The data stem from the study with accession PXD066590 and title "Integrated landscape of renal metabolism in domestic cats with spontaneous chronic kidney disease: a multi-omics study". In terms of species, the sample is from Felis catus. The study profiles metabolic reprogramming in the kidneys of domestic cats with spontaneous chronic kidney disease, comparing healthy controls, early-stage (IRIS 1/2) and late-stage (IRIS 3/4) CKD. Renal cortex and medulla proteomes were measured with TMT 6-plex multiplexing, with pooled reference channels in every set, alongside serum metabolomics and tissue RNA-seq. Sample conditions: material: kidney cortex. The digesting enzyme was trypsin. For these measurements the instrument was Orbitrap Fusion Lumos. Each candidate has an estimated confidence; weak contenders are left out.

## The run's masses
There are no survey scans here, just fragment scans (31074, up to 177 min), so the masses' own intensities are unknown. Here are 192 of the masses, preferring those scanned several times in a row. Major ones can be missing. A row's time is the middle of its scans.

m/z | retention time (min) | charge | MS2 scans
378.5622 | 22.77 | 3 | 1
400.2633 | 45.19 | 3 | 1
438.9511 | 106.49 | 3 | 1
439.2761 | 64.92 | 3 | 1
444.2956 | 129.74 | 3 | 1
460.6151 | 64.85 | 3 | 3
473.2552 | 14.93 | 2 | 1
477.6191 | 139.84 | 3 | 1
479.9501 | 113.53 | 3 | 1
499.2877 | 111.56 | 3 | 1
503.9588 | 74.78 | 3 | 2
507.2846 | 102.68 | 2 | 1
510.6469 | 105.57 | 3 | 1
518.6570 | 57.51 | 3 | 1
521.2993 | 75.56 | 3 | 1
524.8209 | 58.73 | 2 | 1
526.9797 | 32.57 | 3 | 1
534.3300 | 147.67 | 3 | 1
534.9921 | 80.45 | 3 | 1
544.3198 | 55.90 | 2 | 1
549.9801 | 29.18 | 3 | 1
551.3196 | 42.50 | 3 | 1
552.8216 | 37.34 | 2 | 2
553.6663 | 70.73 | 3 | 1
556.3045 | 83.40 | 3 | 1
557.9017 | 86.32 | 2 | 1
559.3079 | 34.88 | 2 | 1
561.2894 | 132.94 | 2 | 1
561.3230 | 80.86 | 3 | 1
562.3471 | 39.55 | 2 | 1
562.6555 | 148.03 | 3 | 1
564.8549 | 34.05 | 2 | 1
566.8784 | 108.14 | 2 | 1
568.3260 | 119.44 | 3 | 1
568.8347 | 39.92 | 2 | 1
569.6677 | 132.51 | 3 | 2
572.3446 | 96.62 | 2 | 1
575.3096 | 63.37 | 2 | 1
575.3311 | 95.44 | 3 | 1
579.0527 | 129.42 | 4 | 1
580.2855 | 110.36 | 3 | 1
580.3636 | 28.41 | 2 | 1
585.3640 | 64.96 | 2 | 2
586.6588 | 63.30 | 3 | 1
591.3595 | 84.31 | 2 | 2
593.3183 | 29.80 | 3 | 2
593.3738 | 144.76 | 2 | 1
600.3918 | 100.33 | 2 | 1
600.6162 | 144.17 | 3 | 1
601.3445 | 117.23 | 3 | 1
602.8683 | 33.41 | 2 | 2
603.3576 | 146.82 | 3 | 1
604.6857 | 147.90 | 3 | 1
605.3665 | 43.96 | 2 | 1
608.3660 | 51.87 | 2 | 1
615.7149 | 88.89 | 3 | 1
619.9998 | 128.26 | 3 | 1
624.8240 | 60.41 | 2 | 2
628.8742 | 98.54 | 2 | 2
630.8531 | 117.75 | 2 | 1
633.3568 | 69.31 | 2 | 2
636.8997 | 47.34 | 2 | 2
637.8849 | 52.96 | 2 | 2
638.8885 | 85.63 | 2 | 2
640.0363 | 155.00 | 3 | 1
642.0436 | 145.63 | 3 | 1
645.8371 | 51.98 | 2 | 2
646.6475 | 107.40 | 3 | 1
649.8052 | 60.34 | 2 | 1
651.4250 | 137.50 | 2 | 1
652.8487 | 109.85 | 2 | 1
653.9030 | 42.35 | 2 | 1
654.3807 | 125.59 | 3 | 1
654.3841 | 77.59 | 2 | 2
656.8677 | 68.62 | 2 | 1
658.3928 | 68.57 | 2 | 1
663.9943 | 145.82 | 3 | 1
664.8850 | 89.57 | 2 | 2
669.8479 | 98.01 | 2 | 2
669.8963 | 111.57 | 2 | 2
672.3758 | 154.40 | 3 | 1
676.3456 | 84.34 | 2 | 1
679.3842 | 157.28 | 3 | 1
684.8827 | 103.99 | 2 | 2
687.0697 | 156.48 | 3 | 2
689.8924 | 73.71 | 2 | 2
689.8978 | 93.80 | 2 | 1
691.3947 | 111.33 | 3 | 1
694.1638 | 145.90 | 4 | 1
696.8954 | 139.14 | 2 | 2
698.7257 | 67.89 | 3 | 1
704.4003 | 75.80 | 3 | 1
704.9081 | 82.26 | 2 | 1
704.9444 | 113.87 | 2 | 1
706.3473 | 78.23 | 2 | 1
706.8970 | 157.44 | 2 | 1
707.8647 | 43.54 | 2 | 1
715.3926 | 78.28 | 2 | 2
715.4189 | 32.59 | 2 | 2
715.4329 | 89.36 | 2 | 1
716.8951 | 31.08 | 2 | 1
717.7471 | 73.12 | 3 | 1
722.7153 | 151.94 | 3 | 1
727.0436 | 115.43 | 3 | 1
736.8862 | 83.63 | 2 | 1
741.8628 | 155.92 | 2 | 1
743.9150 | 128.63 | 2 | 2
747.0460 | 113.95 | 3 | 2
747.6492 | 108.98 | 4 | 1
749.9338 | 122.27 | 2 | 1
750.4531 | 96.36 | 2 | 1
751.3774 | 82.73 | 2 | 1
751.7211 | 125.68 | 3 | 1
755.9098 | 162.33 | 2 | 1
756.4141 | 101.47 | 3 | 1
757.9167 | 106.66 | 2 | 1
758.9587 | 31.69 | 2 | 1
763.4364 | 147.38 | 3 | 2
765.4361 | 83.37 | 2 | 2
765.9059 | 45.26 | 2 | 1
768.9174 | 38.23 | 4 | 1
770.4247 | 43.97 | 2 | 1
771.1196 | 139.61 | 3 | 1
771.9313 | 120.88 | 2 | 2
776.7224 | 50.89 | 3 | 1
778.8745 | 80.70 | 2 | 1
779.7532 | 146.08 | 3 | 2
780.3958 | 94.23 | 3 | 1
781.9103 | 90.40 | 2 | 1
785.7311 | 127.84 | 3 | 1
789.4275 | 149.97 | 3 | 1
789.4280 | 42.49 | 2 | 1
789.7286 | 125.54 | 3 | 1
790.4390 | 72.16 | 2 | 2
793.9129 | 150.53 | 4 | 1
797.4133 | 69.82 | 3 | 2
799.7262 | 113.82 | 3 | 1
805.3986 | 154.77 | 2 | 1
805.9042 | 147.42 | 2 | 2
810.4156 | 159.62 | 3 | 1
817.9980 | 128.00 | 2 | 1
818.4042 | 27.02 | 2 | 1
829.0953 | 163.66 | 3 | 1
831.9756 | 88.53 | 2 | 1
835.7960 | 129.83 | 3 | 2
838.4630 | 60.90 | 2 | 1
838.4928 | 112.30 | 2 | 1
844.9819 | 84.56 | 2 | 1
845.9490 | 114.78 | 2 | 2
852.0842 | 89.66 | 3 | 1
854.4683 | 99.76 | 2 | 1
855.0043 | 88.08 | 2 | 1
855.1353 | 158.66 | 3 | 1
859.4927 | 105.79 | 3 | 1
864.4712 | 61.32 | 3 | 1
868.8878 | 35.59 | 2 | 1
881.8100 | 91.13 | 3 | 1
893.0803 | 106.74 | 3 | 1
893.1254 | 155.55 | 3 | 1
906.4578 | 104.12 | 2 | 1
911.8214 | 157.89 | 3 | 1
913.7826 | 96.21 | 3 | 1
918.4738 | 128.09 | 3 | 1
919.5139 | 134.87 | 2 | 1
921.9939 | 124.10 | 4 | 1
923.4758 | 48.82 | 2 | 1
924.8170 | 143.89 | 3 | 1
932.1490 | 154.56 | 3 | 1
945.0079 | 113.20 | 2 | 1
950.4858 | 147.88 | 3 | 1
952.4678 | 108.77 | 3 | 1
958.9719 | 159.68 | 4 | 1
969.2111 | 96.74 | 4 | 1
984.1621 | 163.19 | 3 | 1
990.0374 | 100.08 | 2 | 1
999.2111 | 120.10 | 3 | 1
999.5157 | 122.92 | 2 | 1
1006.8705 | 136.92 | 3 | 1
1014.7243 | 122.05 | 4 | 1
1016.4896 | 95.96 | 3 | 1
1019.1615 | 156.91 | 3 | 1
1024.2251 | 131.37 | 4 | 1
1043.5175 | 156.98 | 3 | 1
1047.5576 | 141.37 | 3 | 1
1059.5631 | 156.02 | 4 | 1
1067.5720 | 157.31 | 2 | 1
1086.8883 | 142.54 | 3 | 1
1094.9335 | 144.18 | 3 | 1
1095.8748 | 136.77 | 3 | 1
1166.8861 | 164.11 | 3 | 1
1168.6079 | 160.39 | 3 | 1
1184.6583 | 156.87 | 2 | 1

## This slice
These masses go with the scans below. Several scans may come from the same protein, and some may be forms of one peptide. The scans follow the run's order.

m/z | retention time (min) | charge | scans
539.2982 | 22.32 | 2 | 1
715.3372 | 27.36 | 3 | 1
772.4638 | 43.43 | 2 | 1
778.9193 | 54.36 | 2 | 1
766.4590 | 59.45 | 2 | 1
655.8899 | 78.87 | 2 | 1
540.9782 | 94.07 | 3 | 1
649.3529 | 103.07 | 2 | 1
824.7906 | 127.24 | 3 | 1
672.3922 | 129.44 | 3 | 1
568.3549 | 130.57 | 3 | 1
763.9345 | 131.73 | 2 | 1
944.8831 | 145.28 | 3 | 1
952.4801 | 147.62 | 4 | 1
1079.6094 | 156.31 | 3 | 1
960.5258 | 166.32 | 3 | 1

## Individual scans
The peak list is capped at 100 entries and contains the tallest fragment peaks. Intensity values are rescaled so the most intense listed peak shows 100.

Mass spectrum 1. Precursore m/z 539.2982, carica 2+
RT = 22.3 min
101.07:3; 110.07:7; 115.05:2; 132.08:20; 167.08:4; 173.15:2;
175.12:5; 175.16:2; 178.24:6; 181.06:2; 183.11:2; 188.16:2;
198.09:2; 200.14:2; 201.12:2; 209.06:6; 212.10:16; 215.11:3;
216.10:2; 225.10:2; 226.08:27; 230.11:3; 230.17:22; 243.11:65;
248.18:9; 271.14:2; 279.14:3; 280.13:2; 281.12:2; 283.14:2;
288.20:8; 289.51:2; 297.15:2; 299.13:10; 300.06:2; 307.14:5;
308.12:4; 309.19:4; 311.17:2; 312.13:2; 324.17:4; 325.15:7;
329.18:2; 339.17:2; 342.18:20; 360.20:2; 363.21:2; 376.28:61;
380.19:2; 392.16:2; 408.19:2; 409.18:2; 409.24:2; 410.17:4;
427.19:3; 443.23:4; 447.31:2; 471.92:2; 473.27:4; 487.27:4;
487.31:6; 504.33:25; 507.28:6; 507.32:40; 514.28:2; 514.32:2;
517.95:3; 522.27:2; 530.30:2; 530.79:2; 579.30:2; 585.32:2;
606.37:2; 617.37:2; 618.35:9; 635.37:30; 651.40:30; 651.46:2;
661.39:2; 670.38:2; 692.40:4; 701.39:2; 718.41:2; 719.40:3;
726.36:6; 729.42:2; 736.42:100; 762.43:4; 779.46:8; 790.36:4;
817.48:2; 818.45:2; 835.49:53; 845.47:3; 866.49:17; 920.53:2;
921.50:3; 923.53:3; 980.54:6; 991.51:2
Top hit: NQVTQMK(tmt) (near certain)
Protein: C-1-tetrahydrofolate synthase, cytoplasmic (MTHFD1, A0ABI8A560)
Explained peaks:
101.07,immonium Q
183.11,int(VT-H2O)
201.12,int(VT)
212.10,int(TQ-H2O)
215.11,a2
225.10,b2-H2O
226.08,b2-NH3
230.11,int(TQ)
230.17,whole tag
243.11,b2
311.17,int(QVT-H2O)
324.17,b3-H2O
325.15,b3-NH3
329.18,int(QVT)
342.18,b3
360.20,y4-NH3²⁺
376.28,y1
409.24,y5-H2O²⁺
443.23,b4
473.27,y6-H2O²⁺
507.32,y2
530.30,parent-H2O²⁺
530.79,parent-NH3²⁺
617.37,y3-H2O
618.35,y3-NH3
635.37,y3
718.41,y4-H2O
719.40,y4-NH3
736.42,y4
817.48,y5-H2O
835.49,y5

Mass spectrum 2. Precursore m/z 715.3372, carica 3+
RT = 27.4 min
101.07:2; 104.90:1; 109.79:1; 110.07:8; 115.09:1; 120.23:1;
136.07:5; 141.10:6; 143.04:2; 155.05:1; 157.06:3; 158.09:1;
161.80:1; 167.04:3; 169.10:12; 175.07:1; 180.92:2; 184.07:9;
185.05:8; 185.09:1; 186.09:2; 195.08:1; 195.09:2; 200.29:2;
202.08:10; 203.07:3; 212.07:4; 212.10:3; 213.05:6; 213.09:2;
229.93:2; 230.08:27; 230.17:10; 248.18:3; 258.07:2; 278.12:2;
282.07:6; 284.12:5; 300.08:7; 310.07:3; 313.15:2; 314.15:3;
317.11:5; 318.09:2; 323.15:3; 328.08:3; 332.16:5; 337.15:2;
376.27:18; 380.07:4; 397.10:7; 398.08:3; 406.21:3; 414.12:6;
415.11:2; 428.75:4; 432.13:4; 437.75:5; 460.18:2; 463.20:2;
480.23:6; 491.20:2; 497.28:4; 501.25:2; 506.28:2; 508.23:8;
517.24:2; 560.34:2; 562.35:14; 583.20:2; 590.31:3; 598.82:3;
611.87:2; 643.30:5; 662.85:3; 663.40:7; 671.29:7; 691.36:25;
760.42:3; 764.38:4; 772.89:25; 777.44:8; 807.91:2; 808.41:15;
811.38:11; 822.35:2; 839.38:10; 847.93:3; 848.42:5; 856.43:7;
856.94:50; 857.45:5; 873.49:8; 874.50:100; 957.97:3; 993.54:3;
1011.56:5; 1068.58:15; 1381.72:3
Top hit: NDSDPAYGQQGHPNTWK(tmt) (near certain)
Protein: LIM zinc-binding domain-containing protein (LPP, A0ABI8AAJ6)
Explained peaks:
101.07,immonium Q
110.07,immonium H
136.07,immonium Y
141.10,int(PA-CO)
158.09,int(GQ-CO)
169.10,int(PA)
175.07,int(DS-CO)
185.05,int(DS-H2O)
185.09,int(DP-CO)
186.09,int(GQ)
195.09,int(GH)
202.08,a2
203.07,int(DS)
212.07,b2-H2O
212.10,int(PN)
213.05,b2-NH3
213.09,int(DP)
230.08,b2
230.17,whole tag
284.12,int(DPA)
300.08,b3-NH3
313.15,int(PNT)
314.15,int(GQQ)
317.11,b3
318.09,int(DSD)
323.15,int(QGH)
332.16,int(PAY)
376.27,y1
414.12,b4-H2O
415.11,b4-NH3
428.75,y5-H2O²⁺
432.13,b4
437.75,y5²⁺
497.28,y6-H2O²⁺
506.28,y6²⁺
517.24,int(PAYGQ)
562.35,y2
583.20,b6-NH3
590.31,y8-NH3²⁺
598.82,y8²⁺
662.85,y9²⁺
663.40,y3
691.36,y10²⁺
760.42,y4-NH3
764.38,y11-NH3²⁺
772.89,y11²⁺
777.44,y4
808.41,y12²⁺
847.93,y13-H2O²⁺
848.42,y13-NH3²⁺
856.94,y13²⁺
874.50,y5
957.97,y15²⁺
993.54,y6-H2O
1011.56,y6
1068.58,y7
1381.72,y10

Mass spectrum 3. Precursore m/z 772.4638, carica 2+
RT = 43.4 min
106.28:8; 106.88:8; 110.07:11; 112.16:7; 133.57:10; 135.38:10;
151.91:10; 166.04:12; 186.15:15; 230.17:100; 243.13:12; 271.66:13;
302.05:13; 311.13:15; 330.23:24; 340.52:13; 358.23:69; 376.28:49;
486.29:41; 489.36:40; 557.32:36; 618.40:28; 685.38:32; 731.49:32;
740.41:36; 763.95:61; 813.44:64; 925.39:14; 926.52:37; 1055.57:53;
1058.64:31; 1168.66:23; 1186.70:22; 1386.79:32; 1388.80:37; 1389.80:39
Top hit: (tmt)-QQAQQIELK(tmt) (near certain)
Protein: Pitrilysin metalloproteinase 1 (PITRM1, A0ABI7Z2T3)
Explained peaks:
230.17,whole tag
243.13,int(IE)
330.23,a1
358.23,b1
376.28,y1
486.29,b2
489.36,y2
557.32,b3
618.40,y3
685.38,b4
731.49,y4
763.95,parent-NH3²⁺
813.44,b5
926.52,b6
1055.57,b7
1058.64,y7
1168.66,b8
1186.70,y8

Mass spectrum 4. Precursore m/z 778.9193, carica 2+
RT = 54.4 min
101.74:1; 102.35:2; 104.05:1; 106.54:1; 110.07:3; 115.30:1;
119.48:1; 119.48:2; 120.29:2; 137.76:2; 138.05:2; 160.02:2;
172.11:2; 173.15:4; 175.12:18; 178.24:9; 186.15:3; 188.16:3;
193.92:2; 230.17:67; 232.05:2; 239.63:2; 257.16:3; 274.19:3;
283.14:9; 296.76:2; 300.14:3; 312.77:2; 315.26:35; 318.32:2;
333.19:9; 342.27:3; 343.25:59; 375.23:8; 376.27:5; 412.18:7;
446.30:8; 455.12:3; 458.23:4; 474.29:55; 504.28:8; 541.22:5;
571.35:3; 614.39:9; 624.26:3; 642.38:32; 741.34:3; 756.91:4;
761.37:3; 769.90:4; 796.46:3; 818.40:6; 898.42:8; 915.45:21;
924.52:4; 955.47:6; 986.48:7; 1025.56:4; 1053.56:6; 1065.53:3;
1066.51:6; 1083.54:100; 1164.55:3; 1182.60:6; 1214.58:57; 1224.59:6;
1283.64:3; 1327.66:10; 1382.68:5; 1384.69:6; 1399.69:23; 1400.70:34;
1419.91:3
Top hit: (tmt)-IMPAPGQEETVR (near certain)
Protein: LIM zinc-binding domain-containing protein (LPP, A0ABI8AAJ6)
Explained peaks:
104.05,immonium M
175.12,y1
230.17,whole tag
257.16,y2-NH3
274.19,y2
283.14,int(PGQ)
300.14,int(MPA)
315.26,a1
343.25,b1
375.23,y3
412.18,int(PGQE)
446.30,a2
458.23,y8²⁺
474.29,b2
504.28,y4
541.22,int(PGQEE)
571.35,b3
614.39,a4
642.38,b4
761.37,y6
796.46,b6
818.40,y7
898.42,y8-NH3
915.45,y8
924.52,b7
986.48,y9
1025.56,a8
1053.56,b8
1065.53,y10-H2O
1066.51,y10-NH3
1083.54,y10
1182.60,b9
1214.58,y11
1283.64,b10

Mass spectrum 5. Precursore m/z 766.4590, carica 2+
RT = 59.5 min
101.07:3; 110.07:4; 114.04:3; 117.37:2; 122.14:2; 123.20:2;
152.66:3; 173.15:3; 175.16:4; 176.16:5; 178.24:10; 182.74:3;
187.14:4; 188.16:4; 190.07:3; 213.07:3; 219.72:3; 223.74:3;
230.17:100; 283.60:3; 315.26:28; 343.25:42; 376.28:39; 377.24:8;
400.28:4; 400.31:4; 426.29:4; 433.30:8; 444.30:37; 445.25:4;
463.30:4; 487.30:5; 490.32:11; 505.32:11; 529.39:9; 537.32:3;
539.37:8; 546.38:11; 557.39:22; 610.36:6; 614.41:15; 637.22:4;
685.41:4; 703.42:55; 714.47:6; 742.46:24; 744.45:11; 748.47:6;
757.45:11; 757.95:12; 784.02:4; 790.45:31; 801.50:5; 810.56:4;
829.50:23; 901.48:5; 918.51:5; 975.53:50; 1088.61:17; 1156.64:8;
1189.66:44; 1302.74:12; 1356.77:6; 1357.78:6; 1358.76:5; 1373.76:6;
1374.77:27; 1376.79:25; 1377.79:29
Top hit: (tmt)-ITIGQSPTEK(tmt) (near certain)
Protein: C-1-tetrahydrofolate synthase, cytoplasmic (MTHFD1, A0ABI8A560)
Explained peaks:
101.07,immonium Q
230.17,whole tag
315.26,a1
343.25,b1
376.28,y1
426.29,b2-H2O
444.30,b2
505.32,y2
529.39,a3
539.37,b3-H2O
557.39,b3
614.41,b4
685.41,y4-H2O
703.42,y4
714.47,a5
742.46,b5
757.45,parent-H2O²⁺
757.95,parent-NH3²⁺
790.45,y5
801.50,a6
829.50,b6
901.48,y6-NH3
918.51,y6
975.53,y7
1088.61,y8
1156.64,b9
1189.66,y9

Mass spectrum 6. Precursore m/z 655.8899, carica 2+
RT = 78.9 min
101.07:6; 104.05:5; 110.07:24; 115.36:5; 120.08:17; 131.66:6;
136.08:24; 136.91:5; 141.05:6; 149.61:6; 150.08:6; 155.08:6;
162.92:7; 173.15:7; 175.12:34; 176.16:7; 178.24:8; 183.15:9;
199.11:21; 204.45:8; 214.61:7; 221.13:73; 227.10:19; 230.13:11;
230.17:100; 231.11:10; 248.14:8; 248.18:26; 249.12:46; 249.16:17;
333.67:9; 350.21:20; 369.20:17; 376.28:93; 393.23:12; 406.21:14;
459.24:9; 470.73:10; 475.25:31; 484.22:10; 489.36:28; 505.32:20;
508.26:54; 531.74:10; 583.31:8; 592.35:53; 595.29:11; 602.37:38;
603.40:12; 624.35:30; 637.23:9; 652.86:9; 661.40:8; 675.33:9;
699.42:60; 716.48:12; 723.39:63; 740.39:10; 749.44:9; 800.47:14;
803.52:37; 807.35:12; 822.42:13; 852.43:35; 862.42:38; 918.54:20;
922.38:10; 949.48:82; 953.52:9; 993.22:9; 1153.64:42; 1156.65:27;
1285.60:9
Top hit: (tmt)-YN(deam)SLNLK(tmt) (near certain)
Protein: C-1-tetrahydrofolate synthase, cytoplasmic (MTHFD1, A0ABI8A560)
Explained peaks:
136.08,immonium Y
230.17,whole tag
376.28,y1
393.23,b1
489.36,y2
508.26,b2
595.29,b3
603.40,y3
716.48,y4
803.52,y5
822.42,b5
918.54,y6

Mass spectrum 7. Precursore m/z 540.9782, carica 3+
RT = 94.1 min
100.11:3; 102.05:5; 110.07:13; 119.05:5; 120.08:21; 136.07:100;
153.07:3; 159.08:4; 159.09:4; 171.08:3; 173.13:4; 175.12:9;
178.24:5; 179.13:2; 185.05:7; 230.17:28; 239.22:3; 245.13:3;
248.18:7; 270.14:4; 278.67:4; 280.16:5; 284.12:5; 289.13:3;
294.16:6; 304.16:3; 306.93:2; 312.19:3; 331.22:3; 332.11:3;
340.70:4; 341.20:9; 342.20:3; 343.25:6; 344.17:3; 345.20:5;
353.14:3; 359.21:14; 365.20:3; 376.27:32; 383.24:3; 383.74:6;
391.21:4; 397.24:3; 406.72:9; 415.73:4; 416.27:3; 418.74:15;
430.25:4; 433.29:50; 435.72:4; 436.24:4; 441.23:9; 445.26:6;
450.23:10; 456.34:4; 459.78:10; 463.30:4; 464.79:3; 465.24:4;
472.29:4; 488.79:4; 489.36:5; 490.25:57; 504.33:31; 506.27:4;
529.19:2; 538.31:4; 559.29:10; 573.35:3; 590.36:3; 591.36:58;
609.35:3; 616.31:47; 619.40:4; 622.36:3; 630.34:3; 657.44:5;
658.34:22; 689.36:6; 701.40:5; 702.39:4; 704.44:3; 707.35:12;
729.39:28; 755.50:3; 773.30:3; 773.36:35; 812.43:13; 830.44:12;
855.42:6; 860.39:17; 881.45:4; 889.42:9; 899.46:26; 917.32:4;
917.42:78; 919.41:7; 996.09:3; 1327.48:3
Top hit: (tmt)-DVDGLTSISAGK(tmt) (near certain)
Protein: C-1-tetrahydrofolate synthase, cytoplasmic (MTHFD1, A0ABI8A560)
Explained peaks:
230.17,whole tag
345.20,b1
376.27,y1
416.27,a2
433.29,y2
504.33,y3
559.29,b3
573.35,y4-H2O
591.36,y4
616.31,b4
701.40,a5
704.44,y5
729.39,b5
812.43,b6-H2O
830.44,b6
899.46,b7-H2O

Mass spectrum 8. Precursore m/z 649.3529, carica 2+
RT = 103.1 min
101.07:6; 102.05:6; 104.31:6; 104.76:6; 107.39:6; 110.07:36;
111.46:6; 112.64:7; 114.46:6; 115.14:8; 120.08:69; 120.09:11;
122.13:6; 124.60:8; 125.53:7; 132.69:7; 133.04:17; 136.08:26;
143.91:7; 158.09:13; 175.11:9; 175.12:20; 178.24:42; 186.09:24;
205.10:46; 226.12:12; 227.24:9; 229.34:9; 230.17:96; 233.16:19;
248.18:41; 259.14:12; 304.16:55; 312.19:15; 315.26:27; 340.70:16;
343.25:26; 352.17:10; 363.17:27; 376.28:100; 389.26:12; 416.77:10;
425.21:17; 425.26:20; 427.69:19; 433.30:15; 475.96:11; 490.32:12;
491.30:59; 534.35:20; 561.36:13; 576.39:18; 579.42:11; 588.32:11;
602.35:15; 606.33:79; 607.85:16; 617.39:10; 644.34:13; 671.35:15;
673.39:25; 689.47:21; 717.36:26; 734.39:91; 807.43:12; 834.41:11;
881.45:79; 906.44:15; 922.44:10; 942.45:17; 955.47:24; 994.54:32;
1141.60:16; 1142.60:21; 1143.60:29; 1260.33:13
Top hit: FGVLFQDDK(tmt) (near certain)
Protein: Costars family protein ABRACL (ABRACL, A0ABI7X2B7)
Explained peaks:
101.07,immonium Q
120.08,immonium F
205.10,b2
230.17,whole tag
304.16,b3
376.28,y1
491.30,y2
588.32,y3-H2O
606.33,y3
717.36,y4-NH3
734.39,y4
881.45,y5
994.54,y6

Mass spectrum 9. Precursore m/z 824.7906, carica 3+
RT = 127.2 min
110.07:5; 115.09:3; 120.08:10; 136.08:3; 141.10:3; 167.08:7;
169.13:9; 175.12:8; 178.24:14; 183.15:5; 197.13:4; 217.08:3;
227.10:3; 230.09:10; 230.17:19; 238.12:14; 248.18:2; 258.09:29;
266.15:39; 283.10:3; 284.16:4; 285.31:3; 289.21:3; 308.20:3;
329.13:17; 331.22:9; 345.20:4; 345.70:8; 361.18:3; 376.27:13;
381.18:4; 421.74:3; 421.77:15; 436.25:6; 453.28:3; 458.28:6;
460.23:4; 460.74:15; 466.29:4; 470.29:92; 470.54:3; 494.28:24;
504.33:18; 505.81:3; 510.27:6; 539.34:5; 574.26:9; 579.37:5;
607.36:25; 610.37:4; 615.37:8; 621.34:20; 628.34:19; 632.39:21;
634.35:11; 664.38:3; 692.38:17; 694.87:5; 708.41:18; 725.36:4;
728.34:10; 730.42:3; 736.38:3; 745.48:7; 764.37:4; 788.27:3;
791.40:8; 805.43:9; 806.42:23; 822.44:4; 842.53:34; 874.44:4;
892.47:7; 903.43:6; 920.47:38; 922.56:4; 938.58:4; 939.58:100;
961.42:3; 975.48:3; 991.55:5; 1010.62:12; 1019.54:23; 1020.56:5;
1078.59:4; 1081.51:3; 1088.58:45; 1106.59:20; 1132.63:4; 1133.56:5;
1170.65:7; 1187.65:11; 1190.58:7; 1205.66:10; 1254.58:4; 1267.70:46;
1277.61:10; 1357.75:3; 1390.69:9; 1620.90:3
Top hit: (tmt)-TYITDPVSVPC(cam)APPLQQK(tmt) (near certain)
Protein: LIM zinc-binding domain-containing protein (LPP, A0ABI8AAJ6)
Explained peaks:
136.08,immonium Y
169.13,int(PV-CO)
197.13,int(PV)
217.08,int(TD)
230.09,int(PC(cam)-CO)
230.17,whole tag
258.09,int(PC(cam))
266.15,int(APP)
284.16,int(PVS)
308.20,int(PPL)
329.13,int(PC(cam)A)
331.22,b1
376.27,y1
421.77,y5²⁺
436.25,int(PPLQ)
466.29,a2
470.29,y6²⁺
494.28,b2
504.33,y2
505.81,y7²⁺
579.37,a3
607.36,b3
615.37,y3-NH3
632.39,y3
634.35,y9²⁺
708.41,b4
745.48,y4
805.43,b5-H2O
842.53,y5
922.56,y6-NH3
939.58,y6
1010.62,y7
1078.59,a8
1088.58,b8-H2O
1106.59,b8
1170.65,y8
1187.65,b9-H2O
1205.66,b9
1267.70,y9

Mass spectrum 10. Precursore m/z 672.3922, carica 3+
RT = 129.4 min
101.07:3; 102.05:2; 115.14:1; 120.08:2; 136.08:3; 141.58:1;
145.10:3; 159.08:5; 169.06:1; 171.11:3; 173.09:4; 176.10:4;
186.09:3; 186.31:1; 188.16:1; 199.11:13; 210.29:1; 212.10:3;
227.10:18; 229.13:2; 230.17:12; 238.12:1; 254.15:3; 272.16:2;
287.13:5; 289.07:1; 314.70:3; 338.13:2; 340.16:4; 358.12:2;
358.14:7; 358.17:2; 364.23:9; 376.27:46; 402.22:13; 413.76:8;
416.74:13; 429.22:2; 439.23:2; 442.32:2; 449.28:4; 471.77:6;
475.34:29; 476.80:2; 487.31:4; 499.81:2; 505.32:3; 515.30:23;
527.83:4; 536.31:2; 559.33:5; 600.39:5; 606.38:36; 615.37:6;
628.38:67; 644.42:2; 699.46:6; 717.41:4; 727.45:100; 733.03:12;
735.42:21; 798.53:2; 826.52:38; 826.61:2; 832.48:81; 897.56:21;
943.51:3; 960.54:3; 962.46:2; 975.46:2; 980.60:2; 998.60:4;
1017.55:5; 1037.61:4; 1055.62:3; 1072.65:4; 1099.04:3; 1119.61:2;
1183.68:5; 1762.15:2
Top hit: (tmt)-GDILVVATGQPEMVK(tmt) (near certain)
Protein: C-1-tetrahydrofolate synthase, cytoplasmic (MTHFD1, A0ABI8A560)
Explained peaks:
101.07,immonium Q
102.05,immonium E
145.10,int(AT-CO)
159.08,int(TG)
171.11,int(VA)
173.09,int(AT)
186.09,int(GQ)
199.11,int(PE-CO)
227.10,int(PE)
230.17,whole tag
254.15,int(VAT-H2O)
272.16,int(VAT)
287.13,int(TGQ)
358.14,int(PEM)
376.27,y1
402.22,b2
416.74,y5²⁺
471.77,y6-H2O²⁺
475.34,y2
487.31,a3
515.30,b3
600.39,a4
606.38,y3
628.38,b4
699.46,a5
717.41,y4-H2O
727.45,b5
735.42,y4
798.53,a6
826.52,b6
832.48,y5
897.56,b7
943.51,y6-NH3
960.54,y6
980.60,b8-H2O
998.60,b8
1017.55,y7
1037.61,b9-H2O
1055.62,b9
1183.68,b10

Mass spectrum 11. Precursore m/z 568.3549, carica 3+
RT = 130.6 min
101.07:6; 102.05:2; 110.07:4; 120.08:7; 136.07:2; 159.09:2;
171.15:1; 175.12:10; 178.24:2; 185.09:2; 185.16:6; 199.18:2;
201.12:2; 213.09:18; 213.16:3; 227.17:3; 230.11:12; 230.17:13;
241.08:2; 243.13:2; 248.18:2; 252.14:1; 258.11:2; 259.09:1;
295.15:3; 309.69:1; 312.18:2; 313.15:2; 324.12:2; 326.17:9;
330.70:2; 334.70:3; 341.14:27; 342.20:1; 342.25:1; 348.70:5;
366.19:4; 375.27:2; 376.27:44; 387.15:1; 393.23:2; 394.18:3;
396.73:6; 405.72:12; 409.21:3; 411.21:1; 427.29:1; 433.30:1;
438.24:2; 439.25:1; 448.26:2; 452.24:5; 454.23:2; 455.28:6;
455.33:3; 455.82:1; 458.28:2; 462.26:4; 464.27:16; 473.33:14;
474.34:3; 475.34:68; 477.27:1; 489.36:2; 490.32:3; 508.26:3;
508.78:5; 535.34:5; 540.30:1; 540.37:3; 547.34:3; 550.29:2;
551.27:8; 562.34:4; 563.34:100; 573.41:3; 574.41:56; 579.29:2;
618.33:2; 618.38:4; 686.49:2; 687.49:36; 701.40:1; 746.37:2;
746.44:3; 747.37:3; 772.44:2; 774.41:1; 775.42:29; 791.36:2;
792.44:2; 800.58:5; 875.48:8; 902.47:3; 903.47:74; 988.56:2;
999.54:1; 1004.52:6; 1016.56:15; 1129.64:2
Top hit: (tmt)-YAVPDQILVVK(tmt) (near certain)
Protein: Acetyl-coenzyme A synthetase (ACSS1, A0ABI7VY41)
Explained peaks:
101.07,immonium Q
136.07,immonium Y
185.09,int(PD-CO)
185.16,int(LV-CO)
199.18,int(IL-CO)
213.09,int(PD)
213.16,int(LV)
227.17,int(IL)
230.17,whole tag
341.14,int(PDQ)
376.27,y1
393.23,b1
454.23,int(PDQI)
464.27,b2
475.34,y2
535.34,a3
563.34,b3
574.41,y3
687.49,y4
775.42,b5
800.58,y5
875.48,a6
903.47,b6
988.56,a7
999.54,b7-NH3
1016.56,b7
1129.64,b8

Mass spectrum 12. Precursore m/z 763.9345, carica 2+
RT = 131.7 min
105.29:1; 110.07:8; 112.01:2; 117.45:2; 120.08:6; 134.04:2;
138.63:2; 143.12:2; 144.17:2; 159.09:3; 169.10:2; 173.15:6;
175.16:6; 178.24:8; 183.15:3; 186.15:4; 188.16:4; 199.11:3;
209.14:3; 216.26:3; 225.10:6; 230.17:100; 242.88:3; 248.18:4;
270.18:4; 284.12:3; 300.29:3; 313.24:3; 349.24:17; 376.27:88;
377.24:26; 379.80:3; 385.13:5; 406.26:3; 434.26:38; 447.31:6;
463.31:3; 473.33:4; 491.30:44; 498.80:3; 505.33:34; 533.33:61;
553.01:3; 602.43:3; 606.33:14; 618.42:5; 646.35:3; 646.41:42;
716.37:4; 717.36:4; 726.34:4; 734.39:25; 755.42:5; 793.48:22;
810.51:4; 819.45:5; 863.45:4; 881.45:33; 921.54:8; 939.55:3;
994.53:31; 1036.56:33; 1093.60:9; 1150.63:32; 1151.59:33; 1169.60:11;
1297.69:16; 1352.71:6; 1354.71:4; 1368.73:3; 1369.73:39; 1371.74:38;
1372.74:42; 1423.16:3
Relative to scan 8, the neutral mass is about 229.16 Da heavier. Recurring here: that scan's y1, y2, y3, y4, y5 and y6. Shifted by that mass: scan 8's b2 to 434.26, b3 to 533.33.
Top hit: (tmt)-FGVLFQDDK(tmt) (near certain)
Protein: Costars family protein ABRACL (ABRACL, A0ABI7X2B7)
Explained peaks:
120.08,immonium F
230.17,whole tag
270.18,int(GVL)
349.24,a1
376.27,y1
377.24,b1
406.26,a2
434.26,b2
491.30,y2
505.33,a3
533.33,b3
606.33,y3
618.42,a4
646.41,b4
716.37,y4-H2O
717.36,y4-NH3
734.39,y4
755.42,parent-NH3²⁺
793.48,b5
863.45,y5-H2O
881.45,y5
921.54,b6
994.53,y6
1036.56,b7
1093.60,y7
1150.63,y8
1151.59,b8

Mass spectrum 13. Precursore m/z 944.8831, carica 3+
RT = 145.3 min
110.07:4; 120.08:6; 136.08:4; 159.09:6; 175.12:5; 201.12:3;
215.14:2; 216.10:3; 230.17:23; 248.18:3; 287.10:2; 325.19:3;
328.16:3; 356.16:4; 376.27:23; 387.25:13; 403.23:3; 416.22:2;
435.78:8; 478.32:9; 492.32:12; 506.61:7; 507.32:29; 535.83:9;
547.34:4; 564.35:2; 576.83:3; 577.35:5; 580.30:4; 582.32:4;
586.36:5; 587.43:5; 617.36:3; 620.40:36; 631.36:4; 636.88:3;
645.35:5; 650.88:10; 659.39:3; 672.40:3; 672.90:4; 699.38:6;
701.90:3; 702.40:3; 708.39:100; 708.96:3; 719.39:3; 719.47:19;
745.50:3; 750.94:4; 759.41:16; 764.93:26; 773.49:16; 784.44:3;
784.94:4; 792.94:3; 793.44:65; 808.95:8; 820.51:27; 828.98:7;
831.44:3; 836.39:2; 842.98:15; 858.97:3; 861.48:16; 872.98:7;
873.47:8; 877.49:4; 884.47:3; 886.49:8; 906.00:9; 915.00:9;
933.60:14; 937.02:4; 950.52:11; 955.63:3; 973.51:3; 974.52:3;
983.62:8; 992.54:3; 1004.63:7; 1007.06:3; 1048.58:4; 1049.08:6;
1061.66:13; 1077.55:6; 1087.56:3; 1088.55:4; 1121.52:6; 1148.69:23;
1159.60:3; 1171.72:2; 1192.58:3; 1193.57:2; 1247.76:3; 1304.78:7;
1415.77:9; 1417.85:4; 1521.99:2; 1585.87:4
Top hit: (tmt)-K(tmt)GEPISTEDLGVSGALTVLMK(tmt) (near certain)
Protein: C-1-tetrahydrofolate synthase, cytoplasmic (MTHFD1, A0ABI8A560)
Explained peaks:
201.12,int(IS)
215.14,int(LT)
216.10,int(SGA)
230.17,whole tag
376.27,y1
387.25,b3²⁺
435.78,b4²⁺
492.32,b5²⁺
507.32,y2
535.83,b6²⁺
577.35,b7-H2O²⁺
586.36,b7²⁺
587.43,b1
620.40,y3
650.88,b8²⁺
699.38,b9-H2O²⁺
708.39,b9²⁺
719.47,y4
745.50,a3
764.93,b10²⁺
773.49,b3
784.44,b11-H2O²⁺
784.94,b11-H2O²⁺+i
793.44,b11²⁺
820.51,y5
842.98,b12²⁺
873.47,y15-NH3²⁺
877.49,b13-H2O²⁺
886.49,b13²⁺
906.00,b14-H2O²⁺
915.00,b14²⁺
933.60,y6
950.52,b15²⁺
955.63,a5
983.62,b5
1004.63,y7
1007.06,b16²⁺
1048.58,b17-H2O²⁺
1049.08,b17-NH3²⁺
1061.66,y8
1148.69,y9
1171.72,b7
1247.76,y10
1304.78,y11
1415.77,b9
1417.85,y12
1585.87,b11

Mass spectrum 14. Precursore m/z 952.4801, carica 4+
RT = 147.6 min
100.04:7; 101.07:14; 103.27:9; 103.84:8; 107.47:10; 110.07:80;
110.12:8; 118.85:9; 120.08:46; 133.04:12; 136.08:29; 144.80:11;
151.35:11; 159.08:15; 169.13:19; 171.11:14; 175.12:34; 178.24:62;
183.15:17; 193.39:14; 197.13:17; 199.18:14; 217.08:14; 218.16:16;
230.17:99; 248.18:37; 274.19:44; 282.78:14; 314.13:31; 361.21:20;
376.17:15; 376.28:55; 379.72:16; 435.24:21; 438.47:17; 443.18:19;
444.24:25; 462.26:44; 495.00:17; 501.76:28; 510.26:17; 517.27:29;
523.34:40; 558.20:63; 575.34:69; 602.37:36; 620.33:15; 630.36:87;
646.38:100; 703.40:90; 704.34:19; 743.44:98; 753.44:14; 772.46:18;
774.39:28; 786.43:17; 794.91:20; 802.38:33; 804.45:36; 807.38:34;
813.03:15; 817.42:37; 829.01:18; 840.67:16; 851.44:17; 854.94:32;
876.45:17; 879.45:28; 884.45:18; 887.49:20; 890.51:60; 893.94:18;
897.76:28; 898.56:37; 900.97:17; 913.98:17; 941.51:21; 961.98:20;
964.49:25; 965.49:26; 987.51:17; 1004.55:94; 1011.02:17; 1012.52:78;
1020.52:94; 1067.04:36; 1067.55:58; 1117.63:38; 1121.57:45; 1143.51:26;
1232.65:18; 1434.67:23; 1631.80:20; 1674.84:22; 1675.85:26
Top hit: (tmt)-MTIAGTTDTPTDITHHPIPSEEDINFILNEVR (near certain)
Protein: Glycerol-3-phosphate dehydrogenase, mitochondrial (GPD2, A0ABI7ZWU8)
Explained peaks:
110.07,immonium H
120.08,immonium F
159.08,int(GT)
175.12,y1
217.08,int(TD)
230.17,whole tag
274.19,y2
314.13,int(DTP)
361.21,b1
376.17,int(THH)
443.18,int(PSEE)
444.24,b2-H2O
462.26,b2
517.27,y4
558.20,int(PSEED)
575.34,b3
630.36,y5
646.38,b4
703.40,b5
743.44,y6
786.43,b6-H2O
804.45,b6
887.49,b7-H2O
890.51,y7
961.98,b16²⁺
1004.55,y8
1020.52,b8
1067.04,b18²⁺
1067.55,b18²⁺+i
1117.63,y9
1121.57,b9
1674.84,y14
1675.85,y14+i

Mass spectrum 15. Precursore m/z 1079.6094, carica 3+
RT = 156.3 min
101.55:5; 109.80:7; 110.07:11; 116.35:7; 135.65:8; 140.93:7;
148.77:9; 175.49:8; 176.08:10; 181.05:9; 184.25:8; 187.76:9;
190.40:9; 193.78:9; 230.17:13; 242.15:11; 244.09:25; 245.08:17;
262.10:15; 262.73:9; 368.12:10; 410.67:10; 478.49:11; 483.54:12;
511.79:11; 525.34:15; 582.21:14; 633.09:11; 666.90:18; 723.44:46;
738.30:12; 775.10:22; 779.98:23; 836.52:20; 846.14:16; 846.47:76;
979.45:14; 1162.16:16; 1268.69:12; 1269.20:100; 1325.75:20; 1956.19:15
Top hit: (tmt)-K(tmt)VVTYPGELLLQGVHDDVDIVLLQD (very likely)
Protein: Costars family protein ABRACL (ABRACL, A0ABI7X2B7)
Explained peaks:
110.07,immonium H
230.17,whole tag
242.15,int(LQ)
244.09,y2-H2O
245.08,y2-NH3
262.10,y2
368.12,int(HDD)
525.34,b5²⁺
666.90,b8²⁺
723.44,b9²⁺
779.98,b10²⁺
836.52,b11²⁺
1162.16,b17²⁺
1269.20,b19²⁺
1325.75,b20²⁺
1956.19,b14

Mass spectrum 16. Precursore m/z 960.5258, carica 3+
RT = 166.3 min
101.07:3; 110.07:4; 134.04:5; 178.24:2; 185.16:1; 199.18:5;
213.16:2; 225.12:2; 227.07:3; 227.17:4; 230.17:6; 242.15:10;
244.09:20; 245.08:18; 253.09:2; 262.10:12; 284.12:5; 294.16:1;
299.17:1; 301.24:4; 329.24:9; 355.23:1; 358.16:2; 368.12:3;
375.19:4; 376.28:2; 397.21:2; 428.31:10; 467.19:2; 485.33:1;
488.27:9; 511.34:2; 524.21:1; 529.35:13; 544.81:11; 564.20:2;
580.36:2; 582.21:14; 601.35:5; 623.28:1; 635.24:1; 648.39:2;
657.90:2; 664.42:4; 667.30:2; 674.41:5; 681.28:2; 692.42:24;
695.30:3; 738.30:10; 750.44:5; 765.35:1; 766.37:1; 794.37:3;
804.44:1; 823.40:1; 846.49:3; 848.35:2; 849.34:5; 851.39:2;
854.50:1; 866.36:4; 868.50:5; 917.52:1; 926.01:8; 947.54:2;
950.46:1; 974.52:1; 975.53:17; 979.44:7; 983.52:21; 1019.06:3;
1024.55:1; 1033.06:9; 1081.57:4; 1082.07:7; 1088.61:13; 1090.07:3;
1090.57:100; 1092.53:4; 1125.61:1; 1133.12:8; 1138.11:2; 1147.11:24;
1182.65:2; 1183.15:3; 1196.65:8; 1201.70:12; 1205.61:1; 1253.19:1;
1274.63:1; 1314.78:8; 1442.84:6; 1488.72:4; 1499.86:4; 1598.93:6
Against scan 15, the neutral mass is about 357.25 Da lighter. Recurring here: scan 15's y2. Moved by the same mass, divided by the ion's charge: that scan's b14 to 1598.93 (b13 here), b17²⁺ to 983.52 (b16²⁺ here), b19²⁺ to 1090.57 (b18²⁺ here), b20²⁺ to 1147.11 (b19²⁺ here).
Top hit: (tmt)-VVTYPGELLLQGVHDDVDIVLLQD (near certain)
Protein: Costars family protein ABRACL (ABRACL, A0ABI7X2B7)
Explained peaks:
101.07,immonium Q
110.07,immonium H
134.04,y1
185.16,int(IV-CO)
199.18,int(LL-CO)
213.16,int(IV)
227.17,int(LL)
230.17,whole tag
242.15,int(LQ)
244.09,y2-H2O
245.08,y2-NH3
253.09,int(HD)
262.10,y2
284.12,int(PGE)
294.16,int(GVH)
299.17,int(LQG)
301.24,a1
329.24,b1
355.23,int(LLQ)
358.16,y3-NH3
368.12,int(HDD)
375.19,y3
397.21,int(PGEL)
428.31,b2
467.19,int(VHDD)
488.27,y4
511.34,b3-H2O
529.35,b3
664.42,a4
674.41,b4-H2O
692.42,b4
846.49,b6
868.50,b14²⁺
926.01,b15²⁺
947.54,a7
974.52,b16-H2O²⁺
975.53,b7
983.52,b16²⁺
1024.55,b17-NH3²⁺
1033.06,b17²⁺
1081.57,b18-H2O²⁺
1082.07,b18-NH3²⁺
1088.61,b8
1090.57,b18²⁺
1138.11,b19-H2O²⁺
1147.11,b19²⁺
1196.65,b20²⁺
1201.70,b9
1253.19,b21²⁺
1314.78,b10
1442.84,b11
1499.86,b12
1598.93,b13

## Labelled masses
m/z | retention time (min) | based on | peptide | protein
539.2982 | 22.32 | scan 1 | NQVTQMK(tmt) | MTHFD1
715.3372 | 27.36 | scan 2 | NDSDPAYGQQGHPNTWK(tmt) | LPP
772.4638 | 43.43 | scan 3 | (tmt)-QQAQQIELK(tmt) | PITRM1
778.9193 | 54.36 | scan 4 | (tmt)-IMPAPGQEETVR | LPP
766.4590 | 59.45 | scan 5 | (tmt)-ITIGQSPTEK(tmt) | MTHFD1
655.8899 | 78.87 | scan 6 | (tmt)-YN(deam)SLNLK(tmt) | MTHFD1
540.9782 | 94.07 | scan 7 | (tmt)-DVDGLTSISAGK(tmt) | MTHFD1
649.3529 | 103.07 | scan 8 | FGVLFQDDK(tmt) | ABRACL
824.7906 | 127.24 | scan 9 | (tmt)-TYITDPVSVPC(cam)APPLQQK(tmt) | LPP
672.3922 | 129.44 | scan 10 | (tmt)-GDILVVATGQPEMVK(tmt) | MTHFD1
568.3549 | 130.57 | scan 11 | (tmt)-YAVPDQILVVK(tmt) | ACSS1
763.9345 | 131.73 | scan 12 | (tmt)-FGVLFQDDK(tmt) | ABRACL
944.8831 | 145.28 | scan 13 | (tmt)-K(tmt)GEPISTEDLGVSGALTVLMK(tmt) | MTHFD1
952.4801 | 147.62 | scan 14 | (tmt)-MTIAGTTDTPTDITHHPIPSEEDINFILNEVR | GPD2
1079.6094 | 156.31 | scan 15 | (tmt)-K(tmt)VVTYPGELLLQGVHDDVDIVLLQD | ABRACL
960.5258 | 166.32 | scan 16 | (tmt)-VVTYPGELLLQGVHDDVDIVLLQD | ABRACL

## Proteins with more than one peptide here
- Scans 1, 5, 6, 7, 10 and 13: 6 peptides of C-1-tetrahydrofolate synthase, cytoplasmic (MTHFD1, A0ABI8A560). These scans cover residues 22-28, 123-134, 209-223, 307-313, 544-553 and 596-616 of its 935 residues.
- Scans 2, 4 and 9: 3 peptides of LIM zinc-binding domain-containing protein (LPP, A0ABI8AAJ6). These scans cover residues 336-352, 379-396 and 568-579 of its 637 residues.
- Scans 8, 12, 15 and 16: 3 peptides of Costars family protein ABRACL (ABRACL, A0ABI7X2B7). These scans cover residues 78-86 and 105-129 of its 129 residues.